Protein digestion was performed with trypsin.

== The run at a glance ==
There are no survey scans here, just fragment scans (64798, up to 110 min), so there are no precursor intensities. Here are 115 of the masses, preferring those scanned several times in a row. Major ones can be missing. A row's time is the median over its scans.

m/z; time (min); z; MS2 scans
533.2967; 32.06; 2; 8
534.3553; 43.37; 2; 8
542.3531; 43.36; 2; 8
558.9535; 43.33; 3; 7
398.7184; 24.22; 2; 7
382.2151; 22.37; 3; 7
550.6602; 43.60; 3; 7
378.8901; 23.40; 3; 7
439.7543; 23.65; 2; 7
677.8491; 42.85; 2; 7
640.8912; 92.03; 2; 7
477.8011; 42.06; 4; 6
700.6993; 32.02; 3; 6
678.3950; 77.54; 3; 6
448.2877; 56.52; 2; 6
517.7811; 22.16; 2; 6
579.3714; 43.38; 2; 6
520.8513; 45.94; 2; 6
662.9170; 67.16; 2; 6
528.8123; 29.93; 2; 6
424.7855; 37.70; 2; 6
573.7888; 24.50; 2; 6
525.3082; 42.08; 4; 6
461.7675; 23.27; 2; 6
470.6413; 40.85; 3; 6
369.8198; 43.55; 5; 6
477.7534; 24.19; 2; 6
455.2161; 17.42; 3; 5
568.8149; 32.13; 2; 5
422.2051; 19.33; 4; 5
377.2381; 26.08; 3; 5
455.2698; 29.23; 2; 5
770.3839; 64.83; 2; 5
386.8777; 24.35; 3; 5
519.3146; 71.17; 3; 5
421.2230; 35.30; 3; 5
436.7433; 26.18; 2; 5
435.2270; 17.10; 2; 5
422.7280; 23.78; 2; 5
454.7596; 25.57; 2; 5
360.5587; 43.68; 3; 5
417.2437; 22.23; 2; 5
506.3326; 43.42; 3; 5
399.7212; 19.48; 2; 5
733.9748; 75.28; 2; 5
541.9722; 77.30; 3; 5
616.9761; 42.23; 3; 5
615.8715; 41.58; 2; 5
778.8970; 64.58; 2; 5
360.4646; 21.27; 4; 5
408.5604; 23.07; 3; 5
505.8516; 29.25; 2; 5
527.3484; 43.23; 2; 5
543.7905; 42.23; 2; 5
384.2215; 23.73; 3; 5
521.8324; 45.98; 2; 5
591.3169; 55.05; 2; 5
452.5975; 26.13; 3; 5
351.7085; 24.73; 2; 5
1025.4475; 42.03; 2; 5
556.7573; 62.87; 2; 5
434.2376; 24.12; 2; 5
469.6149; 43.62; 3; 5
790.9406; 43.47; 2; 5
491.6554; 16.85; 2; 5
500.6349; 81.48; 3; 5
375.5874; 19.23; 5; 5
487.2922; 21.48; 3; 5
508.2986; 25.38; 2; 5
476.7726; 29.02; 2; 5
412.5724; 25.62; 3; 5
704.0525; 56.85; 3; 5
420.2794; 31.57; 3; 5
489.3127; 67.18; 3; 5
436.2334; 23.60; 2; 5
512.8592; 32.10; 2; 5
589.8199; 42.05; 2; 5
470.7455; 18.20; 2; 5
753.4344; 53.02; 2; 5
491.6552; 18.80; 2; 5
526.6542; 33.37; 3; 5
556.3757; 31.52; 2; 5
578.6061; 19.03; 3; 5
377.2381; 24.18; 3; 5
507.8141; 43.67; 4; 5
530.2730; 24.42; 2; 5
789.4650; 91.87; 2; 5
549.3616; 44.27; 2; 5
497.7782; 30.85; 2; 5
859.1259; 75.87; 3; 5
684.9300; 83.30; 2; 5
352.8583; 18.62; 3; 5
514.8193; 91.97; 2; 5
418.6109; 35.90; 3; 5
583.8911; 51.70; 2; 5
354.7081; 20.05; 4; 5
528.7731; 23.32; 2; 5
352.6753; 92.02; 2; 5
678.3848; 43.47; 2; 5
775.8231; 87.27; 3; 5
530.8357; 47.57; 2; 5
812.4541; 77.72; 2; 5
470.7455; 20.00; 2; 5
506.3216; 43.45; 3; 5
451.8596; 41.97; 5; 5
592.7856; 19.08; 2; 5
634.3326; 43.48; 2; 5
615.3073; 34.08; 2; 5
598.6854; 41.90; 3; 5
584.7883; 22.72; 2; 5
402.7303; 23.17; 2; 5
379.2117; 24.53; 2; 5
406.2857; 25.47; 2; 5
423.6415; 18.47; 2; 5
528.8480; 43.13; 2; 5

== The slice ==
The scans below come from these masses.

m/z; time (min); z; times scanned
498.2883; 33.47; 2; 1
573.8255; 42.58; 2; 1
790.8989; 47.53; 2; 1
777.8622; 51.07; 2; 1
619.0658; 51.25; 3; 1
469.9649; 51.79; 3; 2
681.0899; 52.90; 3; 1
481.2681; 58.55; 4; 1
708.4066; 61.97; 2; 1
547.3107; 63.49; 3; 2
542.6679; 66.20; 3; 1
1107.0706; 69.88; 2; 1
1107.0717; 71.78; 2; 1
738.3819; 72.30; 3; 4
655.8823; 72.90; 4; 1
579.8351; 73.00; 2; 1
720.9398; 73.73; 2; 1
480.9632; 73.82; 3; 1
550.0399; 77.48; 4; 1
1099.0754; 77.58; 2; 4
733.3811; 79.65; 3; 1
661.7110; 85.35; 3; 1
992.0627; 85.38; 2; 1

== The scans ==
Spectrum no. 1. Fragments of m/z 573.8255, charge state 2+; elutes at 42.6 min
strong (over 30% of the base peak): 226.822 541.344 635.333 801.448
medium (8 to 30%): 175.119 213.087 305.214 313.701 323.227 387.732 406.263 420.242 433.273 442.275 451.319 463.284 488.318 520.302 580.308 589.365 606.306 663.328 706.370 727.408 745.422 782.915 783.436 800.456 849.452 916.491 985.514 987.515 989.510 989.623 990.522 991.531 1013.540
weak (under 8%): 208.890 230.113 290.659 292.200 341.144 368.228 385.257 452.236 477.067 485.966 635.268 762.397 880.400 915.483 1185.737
Sequence: (tmtpro)-DAN(deam)GVPLR (firm, 98%)
Explained peaks: y1 at 175.119, intact tag at 305.214, y3-NH3 at 368.228, y3 at 385.257, b1 at 420.242, a2 at 463.284, y5 at 541.344, b3 at 606.306, a4 at 635.333, b4 at 663.328, y7 at 727.408, b5 at 762.397

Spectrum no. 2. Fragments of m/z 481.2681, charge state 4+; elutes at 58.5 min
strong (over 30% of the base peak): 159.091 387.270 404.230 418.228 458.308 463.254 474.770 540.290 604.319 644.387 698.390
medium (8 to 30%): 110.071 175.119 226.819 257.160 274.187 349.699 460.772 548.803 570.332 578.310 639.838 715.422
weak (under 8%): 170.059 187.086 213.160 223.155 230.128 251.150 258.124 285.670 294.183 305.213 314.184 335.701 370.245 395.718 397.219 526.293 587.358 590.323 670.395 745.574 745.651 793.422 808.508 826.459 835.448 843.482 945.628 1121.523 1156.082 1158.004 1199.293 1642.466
Sequence: (tmtpro)-QHQHLMQAWAIVR (firm, 99%)
Explained peaks: imm(H) at 110.071, imm(W) at 159.091, y1 at 175.119, int(IV) at 213.160, int(HL-CO) at 223.155, int(AW-CO) at 230.128, int(HL) at 251.150, y2-NH3 at 257.160, int(AW) at 258.124, y2 at 274.187, b2^2 at 285.670, intact tag at 305.213, y5-NH3^2 at 314.184, b3^2 at 349.699, y3-NH3 at 370.245, y3 at 387.270, b4^2 at 418.228, y4 at 458.308, b5^2 at 474.770, b6^2 at 540.290, b2 at 570.332, b7^2 at 604.319, b8^2 at 639.838, y5 at 644.387, a3 at 670.395, b3 at 698.390, y6 at 715.422, y7-NH3 at 826.459, b4 at 835.448, y7 at 843.482

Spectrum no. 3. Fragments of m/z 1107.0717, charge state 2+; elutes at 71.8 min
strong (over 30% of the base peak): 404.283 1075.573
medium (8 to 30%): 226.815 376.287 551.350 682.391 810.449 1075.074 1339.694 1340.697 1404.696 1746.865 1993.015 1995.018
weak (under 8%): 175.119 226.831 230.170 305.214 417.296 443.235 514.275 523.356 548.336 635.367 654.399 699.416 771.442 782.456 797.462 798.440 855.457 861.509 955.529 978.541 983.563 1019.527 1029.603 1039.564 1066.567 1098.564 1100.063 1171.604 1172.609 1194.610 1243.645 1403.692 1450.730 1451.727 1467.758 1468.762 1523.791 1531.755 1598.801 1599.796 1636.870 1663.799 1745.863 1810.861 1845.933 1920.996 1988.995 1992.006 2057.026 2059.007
Sequence: (tmtpro)-VFMQPASEGTGIIAGGAM(ox)R (good, 90%)
Explained peaks: y1 at 175.119, intact tag at 305.214, a1 at 376.287, b1 at 404.283, y5-CH4SO at 443.235, y6-CH4SO at 514.275, a2 at 523.356, b2 at 551.350, a3 at 654.399, b3 at 682.391, a4 at 782.456, y9-CH4SO at 797.462, b4 at 810.449, y11-CH4SO at 955.529, b6 at 978.541, y11 at 1019.527, parent-CH4SO^2 at 1075.074, parent-NH3^2 at 1098.564, y13-CH4SO at 1171.604, y13-CH4SO isotope at 1172.609, b8 at 1194.610, y15-CH4SO at 1339.694, y15-CH4SO isotope at 1340.697, y15 at 1403.692, y15 isotope at 1404.696, y16-CH4SO at 1467.758, y16-CH4SO isotope at 1468.762, y16 at 1531.755, y17-CH4SO at 1598.801, y18-CH4SO at 1745.863

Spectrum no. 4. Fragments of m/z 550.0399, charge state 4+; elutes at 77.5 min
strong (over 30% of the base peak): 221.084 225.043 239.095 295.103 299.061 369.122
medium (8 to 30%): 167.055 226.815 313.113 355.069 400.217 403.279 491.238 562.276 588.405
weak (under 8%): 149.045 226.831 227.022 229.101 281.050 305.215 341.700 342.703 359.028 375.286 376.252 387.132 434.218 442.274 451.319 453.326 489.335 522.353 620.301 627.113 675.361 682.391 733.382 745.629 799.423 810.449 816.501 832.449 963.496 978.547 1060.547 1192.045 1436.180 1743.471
Against scan 3, the neutral mass is about 16.00 Da lighter. The peaks in common include scan 3's b3, b4 and b6.
Sequence: (tmtpro)-VFMQPASEGTGIIAGGAMR (good, 90%)
Explained peaks: intact tag at 305.215, y4 at 434.218, y5 at 491.238, y6 at 562.276, y7 at 675.361, b3 at 682.391, b4 at 810.449, b6 at 978.547

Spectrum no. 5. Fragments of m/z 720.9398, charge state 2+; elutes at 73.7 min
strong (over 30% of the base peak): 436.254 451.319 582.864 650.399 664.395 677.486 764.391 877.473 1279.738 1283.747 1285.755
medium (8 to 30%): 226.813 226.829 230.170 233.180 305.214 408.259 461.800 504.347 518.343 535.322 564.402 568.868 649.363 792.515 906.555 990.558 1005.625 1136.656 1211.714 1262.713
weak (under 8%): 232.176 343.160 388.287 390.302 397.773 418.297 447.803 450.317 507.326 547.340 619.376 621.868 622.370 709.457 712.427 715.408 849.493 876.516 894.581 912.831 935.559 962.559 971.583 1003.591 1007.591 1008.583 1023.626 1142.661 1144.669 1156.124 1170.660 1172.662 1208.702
Sequence: (tmtpro)-MVNDLLK(tmtpro) (firm, 99%)
Explained peaks: intact tag at 305.214, int(NDL) at 343.160, a1 at 408.259, b1 at 436.254, y1 at 451.319, a2 at 507.326, b2 at 535.322, y2 at 564.402, b3 at 649.363, y3 at 677.486, parent-NH3^2 at 712.427, b4 at 764.391, y4 at 792.515, b5 at 877.473, y5 at 906.555, a6 at 962.559, b6 at 990.558, y6 at 1005.625

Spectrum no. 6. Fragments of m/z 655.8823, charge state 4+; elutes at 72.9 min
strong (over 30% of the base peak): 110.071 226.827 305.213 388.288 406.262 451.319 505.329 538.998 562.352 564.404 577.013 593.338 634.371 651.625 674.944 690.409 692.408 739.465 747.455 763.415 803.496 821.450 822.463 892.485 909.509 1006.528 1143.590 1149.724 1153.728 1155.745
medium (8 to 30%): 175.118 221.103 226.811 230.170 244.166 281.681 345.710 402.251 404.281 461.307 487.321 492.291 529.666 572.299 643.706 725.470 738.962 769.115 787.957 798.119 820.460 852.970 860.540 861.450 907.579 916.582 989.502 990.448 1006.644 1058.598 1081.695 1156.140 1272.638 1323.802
Sequence: (tmtpro)-TVGQLLK(tmtpro)EHNAEVTGFIR (firm, 99%)
Explained peaks: imm(H) at 110.071, y1 at 175.118, intact tag at 305.213, b1 at 406.262, b2-H2O at 487.321, y4 at 492.291, b2 at 505.329, b9^3 at 538.998, b3 at 562.352, y10^2 at 572.299, b10^3 at 577.013, y5 at 593.338, b12^3 at 643.706, parent-NH3^4 at 651.625, b7^2 at 674.944, b4 at 690.409, y6 at 692.408, b8^2 at 739.465, b5 at 803.496, y7 at 821.450, y12^2 at 852.970, y8 at 892.485, y13^2 at 909.509, b6 at 916.582, y9-NH3 at 989.502, y9 at 1006.528, y16^2 at 1058.598, y10 at 1143.590, y11 at 1272.638

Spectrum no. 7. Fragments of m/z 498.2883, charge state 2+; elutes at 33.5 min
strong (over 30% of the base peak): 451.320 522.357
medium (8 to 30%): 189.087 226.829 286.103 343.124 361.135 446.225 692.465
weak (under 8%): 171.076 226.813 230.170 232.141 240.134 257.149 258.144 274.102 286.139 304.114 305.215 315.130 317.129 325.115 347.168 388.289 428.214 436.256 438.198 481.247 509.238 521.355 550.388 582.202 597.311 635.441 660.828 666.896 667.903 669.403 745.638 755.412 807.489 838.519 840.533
Sequence: STDGIAK(tmtpro) (firm, 98%)
Explained peaks: b2-H2O at 171.076, b2 at 189.087, int(TDG) at 274.102, b3-H2O at 286.103, int(DGI) at 286.139, b3 at 304.114, intact tag at 305.215, b4-H2O at 343.124, b4 at 361.135, y1 at 451.320, y2 at 522.357, y3 at 635.441, y4 at 692.465, y5 at 807.489

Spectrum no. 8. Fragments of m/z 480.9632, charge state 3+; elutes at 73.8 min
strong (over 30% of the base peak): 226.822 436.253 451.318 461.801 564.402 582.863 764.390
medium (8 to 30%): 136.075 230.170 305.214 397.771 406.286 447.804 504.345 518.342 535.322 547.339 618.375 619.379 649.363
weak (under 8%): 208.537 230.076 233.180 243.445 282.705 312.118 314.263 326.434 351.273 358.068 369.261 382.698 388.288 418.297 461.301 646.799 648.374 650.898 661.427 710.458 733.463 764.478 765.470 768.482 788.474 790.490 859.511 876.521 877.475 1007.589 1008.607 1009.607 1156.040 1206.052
Same neutral mass as scan 5, in a different charge state and at about the same time. The peaks in common include that scan's b1, b2, b3, b4, b5, y1 and y2.
Sequence: (tmtpro)-MVNDLLK(tmtpro) (firm, 98%)
Explained peaks: int(ND) at 230.076, y2^2 at 282.705, intact tag at 305.214, b1 at 436.253, y1 at 451.318, b2 at 535.322, y2 at 564.402, b3 at 649.363, b4 at 764.390, b5 at 877.475

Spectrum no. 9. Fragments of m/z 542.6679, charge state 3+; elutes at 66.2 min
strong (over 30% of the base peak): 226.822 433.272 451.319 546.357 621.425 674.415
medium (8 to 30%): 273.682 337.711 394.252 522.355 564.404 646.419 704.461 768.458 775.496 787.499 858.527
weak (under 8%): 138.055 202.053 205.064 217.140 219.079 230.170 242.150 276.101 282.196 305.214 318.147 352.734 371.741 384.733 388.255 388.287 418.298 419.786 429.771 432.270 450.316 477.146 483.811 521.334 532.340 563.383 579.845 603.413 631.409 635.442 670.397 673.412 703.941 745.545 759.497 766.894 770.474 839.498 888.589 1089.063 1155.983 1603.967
Sequence: (tmtpro)-QLQIAM(ox)GLK(tmtpro) (firm, 99%)
Explained peaks: int(M(ox)G) at 205.064, int(AM(ox)) at 219.079, int(LQ) at 242.150, int(AM(ox)G) at 276.101, intact tag at 305.214, int(M(ox)GL) at 318.147, y4-CH4SO^2 at 352.734, y4^2 at 384.733, b1 at 433.272, y1 at 451.319, parent-CH4SO^3 at 521.334, b2 at 546.357, y2 at 564.404, y3-H2O at 603.413, y3 at 621.425, a3 at 646.419, b3 at 674.415, y4-CH4SO at 704.461, y4 at 768.458, b4-NH3 at 770.474, y5-CH4SO at 775.496, b4 at 787.499, y5 at 839.498, b5 at 858.527

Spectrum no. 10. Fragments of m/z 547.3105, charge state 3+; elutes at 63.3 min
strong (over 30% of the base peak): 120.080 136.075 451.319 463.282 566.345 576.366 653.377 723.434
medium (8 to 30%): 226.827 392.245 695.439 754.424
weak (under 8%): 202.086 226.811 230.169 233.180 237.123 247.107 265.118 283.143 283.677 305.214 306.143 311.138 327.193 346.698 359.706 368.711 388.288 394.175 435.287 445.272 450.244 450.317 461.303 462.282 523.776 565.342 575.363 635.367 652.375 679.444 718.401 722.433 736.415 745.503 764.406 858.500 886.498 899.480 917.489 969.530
Sequence: (tmtpro)-SAIFYTSDK(tmtpro) (firm, 99%)
Explained peaks: imm(F) at 120.080, imm(Y) at 136.075, int(YT-CO) at 237.123, int(YT-H2O) at 247.107, int(YT) at 265.118, int(FY-CO) at 283.143, y2^2 at 283.677, intact tag at 305.214, int(FY) at 311.138, y3^2 at 327.193, y4-H2O^2 at 368.711, b1 at 392.245, a2 at 435.287, b2-H2O at 445.272, y5-H2O^2 at 450.244, y1 at 451.319, b2 at 463.282, y6-H2O^2 at 523.776, y2 at 566.345, b3 at 576.366, y3-H2O at 635.367, y3 at 653.377, a4 at 695.439, b4 at 723.434, y4-H2O at 736.415, y4 at 754.424, a5 at 858.500, b5 at 886.498, y5-H2O at 899.480, y5 at 917.489, b6-H2O at 969.530

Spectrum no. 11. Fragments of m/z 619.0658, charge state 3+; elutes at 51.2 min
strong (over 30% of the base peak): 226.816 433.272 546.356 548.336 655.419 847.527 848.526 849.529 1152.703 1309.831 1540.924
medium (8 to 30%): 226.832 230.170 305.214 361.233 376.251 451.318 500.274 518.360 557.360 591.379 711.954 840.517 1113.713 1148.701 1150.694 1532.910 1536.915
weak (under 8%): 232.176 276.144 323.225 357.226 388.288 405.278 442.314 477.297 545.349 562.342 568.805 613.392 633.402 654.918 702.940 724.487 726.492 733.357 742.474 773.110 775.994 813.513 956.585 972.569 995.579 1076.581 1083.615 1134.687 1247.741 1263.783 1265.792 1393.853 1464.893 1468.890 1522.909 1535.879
Sequence: (tmtpro)-QIPVTEK(tmtpro)K(tmtpro) (good, 95%)
Explained peaks: intact tag at 305.214, a1 at 405.278, b1 at 433.272, y2^2 at 442.314, y1 at 451.318, a2 at 518.360, b2 at 546.356, y4^2 at 557.360, parent-NH3^3 at 613.392, y6^2 at 655.419, b7^2 at 702.940, y7^2 at 711.954, b4 at 742.474, b6 at 972.569, y4 at 1113.713, y6 at 1309.831

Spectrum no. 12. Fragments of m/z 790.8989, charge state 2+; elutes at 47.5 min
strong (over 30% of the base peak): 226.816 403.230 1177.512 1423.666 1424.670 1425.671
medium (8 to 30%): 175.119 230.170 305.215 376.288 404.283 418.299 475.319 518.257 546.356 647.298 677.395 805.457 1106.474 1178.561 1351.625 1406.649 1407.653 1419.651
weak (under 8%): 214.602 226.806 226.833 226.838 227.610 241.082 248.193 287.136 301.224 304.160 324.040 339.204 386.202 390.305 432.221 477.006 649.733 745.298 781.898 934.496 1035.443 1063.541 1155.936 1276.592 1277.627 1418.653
Sequence: (tmtpro)-VAAMQEEDVER (firm, 99%)
Explained peaks: y1 at 175.119, y2-NH3 at 287.136, y2 at 304.160, intact tag at 305.215, a1 at 376.288, y3-NH3 at 386.202, y3 at 403.230, b1 at 404.283, b2 at 475.319, y4 at 518.257, b3 at 546.356, y5 at 647.298, b4 at 677.395, parent-H2O^2 at 781.898, b5 at 805.457, b6 at 934.496, y8 at 1035.443, b7 at 1063.541, y9 at 1106.474, y10 at 1177.512, b8 at 1178.561, b9 at 1277.627

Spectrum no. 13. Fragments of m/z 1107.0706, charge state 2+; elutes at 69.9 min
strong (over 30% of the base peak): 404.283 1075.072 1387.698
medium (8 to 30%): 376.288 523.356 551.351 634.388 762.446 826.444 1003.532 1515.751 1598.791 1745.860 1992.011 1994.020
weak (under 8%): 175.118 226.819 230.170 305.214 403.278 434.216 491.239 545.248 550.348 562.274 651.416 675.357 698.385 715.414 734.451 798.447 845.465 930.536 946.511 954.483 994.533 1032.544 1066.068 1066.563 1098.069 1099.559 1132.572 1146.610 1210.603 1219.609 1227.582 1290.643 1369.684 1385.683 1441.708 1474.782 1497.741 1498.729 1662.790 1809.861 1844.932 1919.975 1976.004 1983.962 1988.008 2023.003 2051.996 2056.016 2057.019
The same precursor as scan 3, but 2 min earlier. A modification may sit on another residue here, which would move the fragments between the two sites. Shared peaks include scan 3's b1, b2 and y1.
Sequence: (tmtpro)-VFM(ox)QPASEGTGIIAGGAMR (firm, 99%)
Explained peaks: y1 at 175.118, intact tag at 305.214, a1 at 376.288, b1 at 404.283, y4 at 434.216, y5 at 491.239, a2 at 523.356, y6-NH3 at 545.248, b2 at 551.351, y6 at 562.274, b3-CH4SO at 634.388, y7 at 675.357, b3 at 698.385, b4-CH4SO at 762.446, a4 at 798.447, b4 at 826.444, y9 at 845.465, b6-CH4SO at 930.536, y10 at 946.511, b6 at 994.533, y11 at 1003.532, parent-CH4SO^2 at 1075.072, parent-H2O^2 at 1098.069, y12 at 1132.572, b8-CH4SO at 1146.610, b8 at 1210.603, y13 at 1219.609, y14 at 1290.643, y15-H2O at 1369.684, y15 at 1387.698, b12-CH4SO at 1474.782, y16-H2O at 1497.741, y16-NH3 at 1498.729, y16 at 1515.751, y17-CH4SO at 1598.791, y17 at 1662.790, y18-CH4SO at 1745.860, y18 at 1809.861

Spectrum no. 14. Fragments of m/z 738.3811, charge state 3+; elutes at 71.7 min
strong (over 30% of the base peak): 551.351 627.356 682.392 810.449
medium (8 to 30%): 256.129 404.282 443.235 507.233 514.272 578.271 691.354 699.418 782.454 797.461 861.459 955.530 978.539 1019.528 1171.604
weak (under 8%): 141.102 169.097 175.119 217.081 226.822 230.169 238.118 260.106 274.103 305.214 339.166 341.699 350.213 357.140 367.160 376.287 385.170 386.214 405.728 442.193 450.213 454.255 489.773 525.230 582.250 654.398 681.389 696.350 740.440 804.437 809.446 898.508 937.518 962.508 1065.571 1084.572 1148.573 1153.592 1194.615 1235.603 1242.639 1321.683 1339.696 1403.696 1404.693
The same neutral mass as scan 13, at another charge, but 2 min later. A modification may sit on another residue here, which would move the fragments between the two sites. Shared peaks include scan 13's b1, b2 and y1.
Sequence: (tmtpro)-VFMQPASEGTGIIAGGAM(ox)R (firm, 99%)
Explained peaks: int(PA-CO) at 141.102, int(PA) at 169.097, y1 at 175.119, int(SE) at 217.081, int(PAS-H2O) at 238.118, int(PAS) at 256.129, int(MQ) at 260.106, int(SEG) at 274.103, intact tag at 305.214, a1 at 376.287, int(PASE) at 385.170, y4-CH4SO at 386.214, b1 at 404.282, int(PASEG) at 442.193, y5-CH4SO at 443.235, y4 at 450.213, y5 at 507.233, y6-CH4SO at 514.272, b2 at 551.351, y6 at 578.271, y7-CH4SO at 627.356, a3 at 654.398, b3 at 682.392, y7 at 691.354, y8-CH4SO at 740.440, a4 at 782.454, y9-CH4SO at 797.461, y8 at 804.437, b4 at 810.449, y9 at 861.459, y10-CH4SO at 898.508, y11-CH4SO at 955.530, y10 at 962.508, b6 at 978.539, y11 at 1019.528, b7 at 1065.571, y12-CH4SO at 1084.572, y12 at 1148.573, y13-CH4SO at 1171.604, b8 at 1194.615, y13 at 1235.603, y14-CH4SO at 1242.639, y15-CH4SO at 1339.696, y15 at 1403.696, y15 isotope at 1404.693

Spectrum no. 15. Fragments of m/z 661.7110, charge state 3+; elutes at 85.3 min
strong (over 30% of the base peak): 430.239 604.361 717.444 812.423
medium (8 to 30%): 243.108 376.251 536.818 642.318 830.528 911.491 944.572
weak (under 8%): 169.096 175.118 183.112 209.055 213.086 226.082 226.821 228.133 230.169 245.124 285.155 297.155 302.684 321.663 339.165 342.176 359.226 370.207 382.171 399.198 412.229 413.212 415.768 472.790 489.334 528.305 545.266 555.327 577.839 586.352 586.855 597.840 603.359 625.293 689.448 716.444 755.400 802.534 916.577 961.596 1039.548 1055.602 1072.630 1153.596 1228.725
Sequence: (tmtpro)-AIDLLNQVGIPDPASR (firm, 99%)
Explained peaks: int(PA) at 169.096, y1 at 175.118, int(PD) at 213.086, int(LN) at 228.133, int(NQ) at 243.108, y2-NH3 at 245.124, int(QVG) at 285.155, y6^2 at 321.663, int(NQV) at 342.176, b1 at 376.251, int(NQVG) at 399.198, y4-H2O at 412.229, y4-NH3 at 413.212, y4 at 430.239, b2 at 489.334, y5 at 545.266, b3-H2O at 586.352, b3 at 604.361, y6-NH3 at 625.293, y6 at 642.318, a4 at 689.448, b4 at 717.444, y7 at 755.400, a5 at 802.534, y8 at 812.423, b5 at 830.528, y9 at 911.491, a6 at 916.577, b6 at 944.572, y10 at 1039.548, b7-NH3 at 1055.602, b7 at 1072.630, y11 at 1153.596, b9 at 1228.725

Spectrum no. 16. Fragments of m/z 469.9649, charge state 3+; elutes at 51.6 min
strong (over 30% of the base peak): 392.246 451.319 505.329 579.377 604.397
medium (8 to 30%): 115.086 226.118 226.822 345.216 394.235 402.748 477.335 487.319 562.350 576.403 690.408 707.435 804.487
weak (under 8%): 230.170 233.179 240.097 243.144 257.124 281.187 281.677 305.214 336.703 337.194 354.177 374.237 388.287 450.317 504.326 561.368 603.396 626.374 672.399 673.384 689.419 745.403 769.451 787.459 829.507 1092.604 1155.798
Sequence: (tmtpro)-SLVPQQK(tmtpro) (firm, 99%)
Explained peaks: int(PQ) at 226.118, int(QQ) at 257.124, y2-NH3^2 at 281.677, intact tag at 305.214, int(PQQ) at 354.177, b1 at 392.246, y4-NH3^2 at 394.235, y4^2 at 402.748, y1 at 451.319, a2 at 477.335, b2-H2O at 487.319, b2 at 505.329, y2-H2O at 561.368, y2-NH3 at 562.350, a3 at 576.403, y2 at 579.377, b3 at 604.397, y3-NH3 at 690.408, y3 at 707.435, y4-NH3 at 787.459, y4 at 804.487, b5 at 829.507

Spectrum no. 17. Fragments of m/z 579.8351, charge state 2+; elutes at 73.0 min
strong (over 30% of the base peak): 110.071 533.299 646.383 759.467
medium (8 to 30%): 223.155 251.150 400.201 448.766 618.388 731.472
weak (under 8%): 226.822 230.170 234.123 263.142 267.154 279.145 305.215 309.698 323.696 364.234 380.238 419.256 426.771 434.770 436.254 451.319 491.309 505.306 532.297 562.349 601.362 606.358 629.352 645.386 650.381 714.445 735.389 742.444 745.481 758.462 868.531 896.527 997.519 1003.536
Sequence: (tmtpro)-NNLLHIM (firm, 99%)
Explained peaks: imm(H) at 110.071, int(LH-CO) at 223.155, int(LH) at 251.150, y2 at 263.142, intact tag at 305.215, int(LLH) at 364.234, y3 at 400.201, b1 at 419.256, b5^2 at 448.766, b6^2 at 505.306, b2 at 533.299, a3 at 618.388, b3-NH3 at 629.352, b3 at 646.383, a4 at 731.472, b4-NH3 at 742.444, b4 at 759.467, a5 at 868.531, b5 at 896.527

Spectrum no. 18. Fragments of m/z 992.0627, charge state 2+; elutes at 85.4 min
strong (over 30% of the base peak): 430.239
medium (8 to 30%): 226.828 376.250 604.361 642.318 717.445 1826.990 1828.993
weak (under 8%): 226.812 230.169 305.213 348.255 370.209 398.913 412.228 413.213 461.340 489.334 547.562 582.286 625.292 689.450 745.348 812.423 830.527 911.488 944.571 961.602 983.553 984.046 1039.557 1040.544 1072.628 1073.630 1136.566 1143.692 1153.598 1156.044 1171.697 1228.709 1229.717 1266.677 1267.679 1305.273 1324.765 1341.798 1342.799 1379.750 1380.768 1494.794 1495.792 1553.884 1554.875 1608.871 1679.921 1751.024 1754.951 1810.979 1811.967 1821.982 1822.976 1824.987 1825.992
Same neutral mass as scan 15, in a different charge state and at about the same time. Shared peaks include that scan's b7, b9, y4, y6, y8, y9, y10 and y11.
Sequence: (tmtpro)-AIDLLNQVGIPDPASR (firm, 99%)
Explained peaks: intact tag at 305.213, a1 at 348.255, b1 at 376.250, y4-H2O at 412.228, y4-NH3 at 413.213, y4 at 430.239, a2 at 461.340, b2 at 489.334, b3 at 604.361, y6-NH3 at 625.292, y6 at 642.318, a4 at 689.450, b4 at 717.445, y8 at 812.423, b5 at 830.527, y9 at 911.488, b6 at 944.571, parent-NH3^2 at 983.553, parent-NH3^2 isotope at 984.046, y10 at 1039.557, b7 at 1072.628, b7 isotope at 1073.630, y11-NH3 at 1136.566, y11 at 1153.598, b8 at 1171.697, b9 at 1228.709, b9 isotope at 1229.717, y12 at 1266.677, y12 isotope at 1267.679, b10-NH3 at 1324.765, b10 at 1341.798, y13 at 1379.750, y14 at 1494.794, b12 at 1553.884

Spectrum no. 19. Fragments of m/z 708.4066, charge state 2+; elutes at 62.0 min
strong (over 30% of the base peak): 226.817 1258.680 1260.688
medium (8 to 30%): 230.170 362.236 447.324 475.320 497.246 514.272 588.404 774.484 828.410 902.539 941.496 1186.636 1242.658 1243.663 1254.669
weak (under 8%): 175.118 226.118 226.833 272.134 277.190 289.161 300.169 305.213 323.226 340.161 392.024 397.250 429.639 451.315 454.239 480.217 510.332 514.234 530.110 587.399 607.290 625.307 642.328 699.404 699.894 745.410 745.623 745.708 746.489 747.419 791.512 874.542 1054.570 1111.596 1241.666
Sequence: (tmtpro)-GIIWQPQNR (firm, 99%)
Explained peaks: y1 at 175.118, y2-NH3 at 272.134, y2 at 289.161, intact tag at 305.213, int(PQN) at 340.161, b1 at 362.236, a2 at 447.324, b2 at 475.320, y4-NH3 at 497.246, y4 at 514.272, b3 at 588.404, y5-NH3 at 625.307, y5 at 642.328, parent-H2O^2 at 699.404, parent-NH3^2 at 699.894, a4 at 746.489, b4 at 774.484, y6 at 828.410, a5 at 874.542, b5 at 902.539, y7 at 941.496, y8 at 1054.570

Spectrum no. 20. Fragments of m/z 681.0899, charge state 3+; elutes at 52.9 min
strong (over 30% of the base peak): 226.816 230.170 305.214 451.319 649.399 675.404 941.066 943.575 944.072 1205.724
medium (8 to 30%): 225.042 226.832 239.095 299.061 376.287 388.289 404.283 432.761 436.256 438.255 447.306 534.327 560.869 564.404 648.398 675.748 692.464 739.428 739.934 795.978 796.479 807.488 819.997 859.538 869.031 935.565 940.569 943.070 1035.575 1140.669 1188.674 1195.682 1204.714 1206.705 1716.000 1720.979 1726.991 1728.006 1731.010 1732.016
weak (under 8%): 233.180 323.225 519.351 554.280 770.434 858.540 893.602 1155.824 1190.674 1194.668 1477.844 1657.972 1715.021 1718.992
Sequence: (tmtpro)-VGK(tmtpro)INNDQIK(tmtpro) (firm, 99%)
Explained peaks: intact tag at 305.214, a1 at 376.287, b1 at 404.283, b3^2 at 447.306, y1 at 451.319, b5^2 at 560.869, y2 at 564.404, b7^2 at 675.404, y3 at 692.464, b8^2 at 739.428, b8^2 isotope at 739.934, b9^2 at 795.978, b9^2 isotope at 796.479, y4 at 807.488, b3 at 893.602, y6 at 1035.575, b8 at 1477.844

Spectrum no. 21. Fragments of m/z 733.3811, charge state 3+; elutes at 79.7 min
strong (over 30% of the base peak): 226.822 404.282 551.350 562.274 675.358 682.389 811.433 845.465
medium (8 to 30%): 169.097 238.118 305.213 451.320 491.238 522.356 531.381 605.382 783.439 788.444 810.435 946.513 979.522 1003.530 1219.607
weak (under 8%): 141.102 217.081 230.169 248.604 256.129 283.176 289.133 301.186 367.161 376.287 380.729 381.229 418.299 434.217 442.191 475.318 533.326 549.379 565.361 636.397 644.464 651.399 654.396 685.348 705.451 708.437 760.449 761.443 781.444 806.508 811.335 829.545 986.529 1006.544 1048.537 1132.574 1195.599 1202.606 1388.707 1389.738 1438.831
Against scan 4, this peptide measures about 0.99 Da heavier. The peaks in common include that scan's b3, y4, y5, y6 and y7. Moved by the same mass: that scan's b4 to 811.433, b6 to 979.522.
Sequence: (tmtpro)-VFMQ(deam)PASEGTGIIAGGAMR (firm, 99%)
Explained peaks: int(PA-CO) at 141.102, int(PA) at 169.097, int(SE) at 217.081, int(PAS-H2O) at 238.118, int(PAS) at 256.129, y2-NH3 at 289.133, intact tag at 305.213, a1 at 376.287, b1 at 404.282, y4 at 434.217, int(PASEG) at 442.191, y5 at 491.238, b2 at 551.350, y6 at 562.274, a3 at 654.396, y7 at 675.358, b3 at 682.389, y15-H2O^2 at 685.348, a4 at 783.439, y8 at 788.444, b4 at 811.433, y9 at 845.465, y10 at 946.513, b6 at 979.522, y11 at 1003.530, b7-H2O at 1048.537, y12 at 1132.574, b8 at 1195.599, y13 at 1219.607

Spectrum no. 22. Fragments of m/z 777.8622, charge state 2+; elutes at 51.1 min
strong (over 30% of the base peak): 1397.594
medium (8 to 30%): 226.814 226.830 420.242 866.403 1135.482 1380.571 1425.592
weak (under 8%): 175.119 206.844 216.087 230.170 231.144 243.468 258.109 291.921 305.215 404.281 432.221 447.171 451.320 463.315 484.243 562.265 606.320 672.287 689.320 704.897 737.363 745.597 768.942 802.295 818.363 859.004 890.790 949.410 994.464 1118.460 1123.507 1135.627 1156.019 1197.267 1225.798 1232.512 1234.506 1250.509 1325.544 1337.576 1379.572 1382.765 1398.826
Sequence: (tmtpro)-DWMEQEQER (firm, 99%)
Explained peaks: y1 at 175.119, intact tag at 305.215, b1 at 420.242, y3 at 432.221, int(WME) at 447.171, b2 at 606.320, y5 at 689.320, b3 at 737.363, y6 at 818.363, b4 at 866.403, y7 at 949.410, b5 at 994.464, y8-NH3 at 1118.460, b6 at 1123.507, y8 at 1135.482

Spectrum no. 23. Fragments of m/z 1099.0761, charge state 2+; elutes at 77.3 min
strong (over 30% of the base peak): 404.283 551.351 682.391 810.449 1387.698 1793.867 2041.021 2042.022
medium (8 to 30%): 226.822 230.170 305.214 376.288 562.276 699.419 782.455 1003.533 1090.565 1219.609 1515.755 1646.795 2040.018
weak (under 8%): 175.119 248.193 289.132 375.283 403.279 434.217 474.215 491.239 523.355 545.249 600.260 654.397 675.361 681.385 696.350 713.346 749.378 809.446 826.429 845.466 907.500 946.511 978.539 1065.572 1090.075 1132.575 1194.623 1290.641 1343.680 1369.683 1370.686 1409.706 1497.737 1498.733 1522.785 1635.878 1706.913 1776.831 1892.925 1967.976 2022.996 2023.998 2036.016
Same neutral mass as scan 4, in a different charge state and at about the same time. The peaks in common include scan 4's b3, b4, b6, y4, y5, y6 and y7.
Sequence: (tmtpro)-VFMQPASEGTGIIAGGAMR (firm, 99%)
Explained peaks: y1 at 175.119, y2-NH3 at 289.132, intact tag at 305.214, a1 at 376.288, b1 at 404.283, y4 at 434.217, y5-NH3 at 474.215, y5 at 491.239, a2 at 523.355, y6-NH3 at 545.249, b2 at 551.351, y6 at 562.276, a3 at 654.397, y7 at 675.361, b3 at 682.391, y16-H2O^2 at 749.378, a4 at 782.455, b4 at 810.449, y9 at 845.466, b5 at 907.500, y10 at 946.511, b6 at 978.539, y11 at 1003.533, b7 at 1065.572, parent-H2O^2 at 1090.075, parent-NH3^2 at 1090.565, y12 at 1132.575, b8 at 1194.623, y13 at 1219.609, y14 at 1290.641, y15-H2O at 1369.683, y15-H2O isotope at 1370.686, y15 at 1387.698, b11 at 1409.706, y16-H2O at 1497.737, y16-NH3 at 1498.733, y16 at 1515.755, b12 at 1522.785, b13 at 1635.878, y17 at 1646.795, b14 at 1706.913, y18-NH3 at 1776.831, y18 at 1793.867

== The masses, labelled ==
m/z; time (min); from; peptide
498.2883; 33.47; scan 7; STDGIAK(tmtpro)
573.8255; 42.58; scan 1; (tmtpro)-DAN(deam)GVPLR
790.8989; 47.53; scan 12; (tmtpro)-VAAMQEEDVER
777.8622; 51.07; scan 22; (tmtpro)-DWMEQEQER
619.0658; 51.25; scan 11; (tmtpro)-QIPVTEK(tmtpro)K(tmtpro)
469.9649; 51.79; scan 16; (tmtpro)-SLVPQQK(tmtpro)
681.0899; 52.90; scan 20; (tmtpro)-VGK(tmtpro)INNDQIK(tmtpro)
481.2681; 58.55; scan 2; (tmtpro)-QHQHLMQAWAIVR
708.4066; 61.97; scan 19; (tmtpro)-GIIWQPQNR
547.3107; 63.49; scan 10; (tmtpro)-SAIFYTSDK(tmtpro)
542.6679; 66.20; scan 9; (tmtpro)-QLQIAM(ox)GLK(tmtpro)
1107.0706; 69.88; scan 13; (tmtpro)-VFM(ox)QPASEGTGIIAGGAMR
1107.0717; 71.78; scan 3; (tmtpro)-VFMQPASEGTGIIAGGAM(ox)R
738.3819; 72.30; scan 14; (tmtpro)-VFMQPASEGTGIIAGGAM(ox)R
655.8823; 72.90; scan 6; (tmtpro)-TVGQLLK(tmtpro)EHNAEVTGFIR
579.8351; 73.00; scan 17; (tmtpro)-NNLLHIM
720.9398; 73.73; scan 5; (tmtpro)-MVNDLLK(tmtpro)
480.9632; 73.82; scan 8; (tmtpro)-MVNDLLK(tmtpro)
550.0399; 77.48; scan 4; (tmtpro)-VFMQPASEGTGIIAGGAMR
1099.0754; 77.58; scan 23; (tmtpro)-VFMQPASEGTGIIAGGAMR
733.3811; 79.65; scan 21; (tmtpro)-VFMQ(deam)PASEGTGIIAGGAMR
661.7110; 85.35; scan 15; (tmtpro)-AIDLLNQVGIPDPASR
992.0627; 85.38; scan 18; (tmtpro)-AIDLLNQVGIPDPASR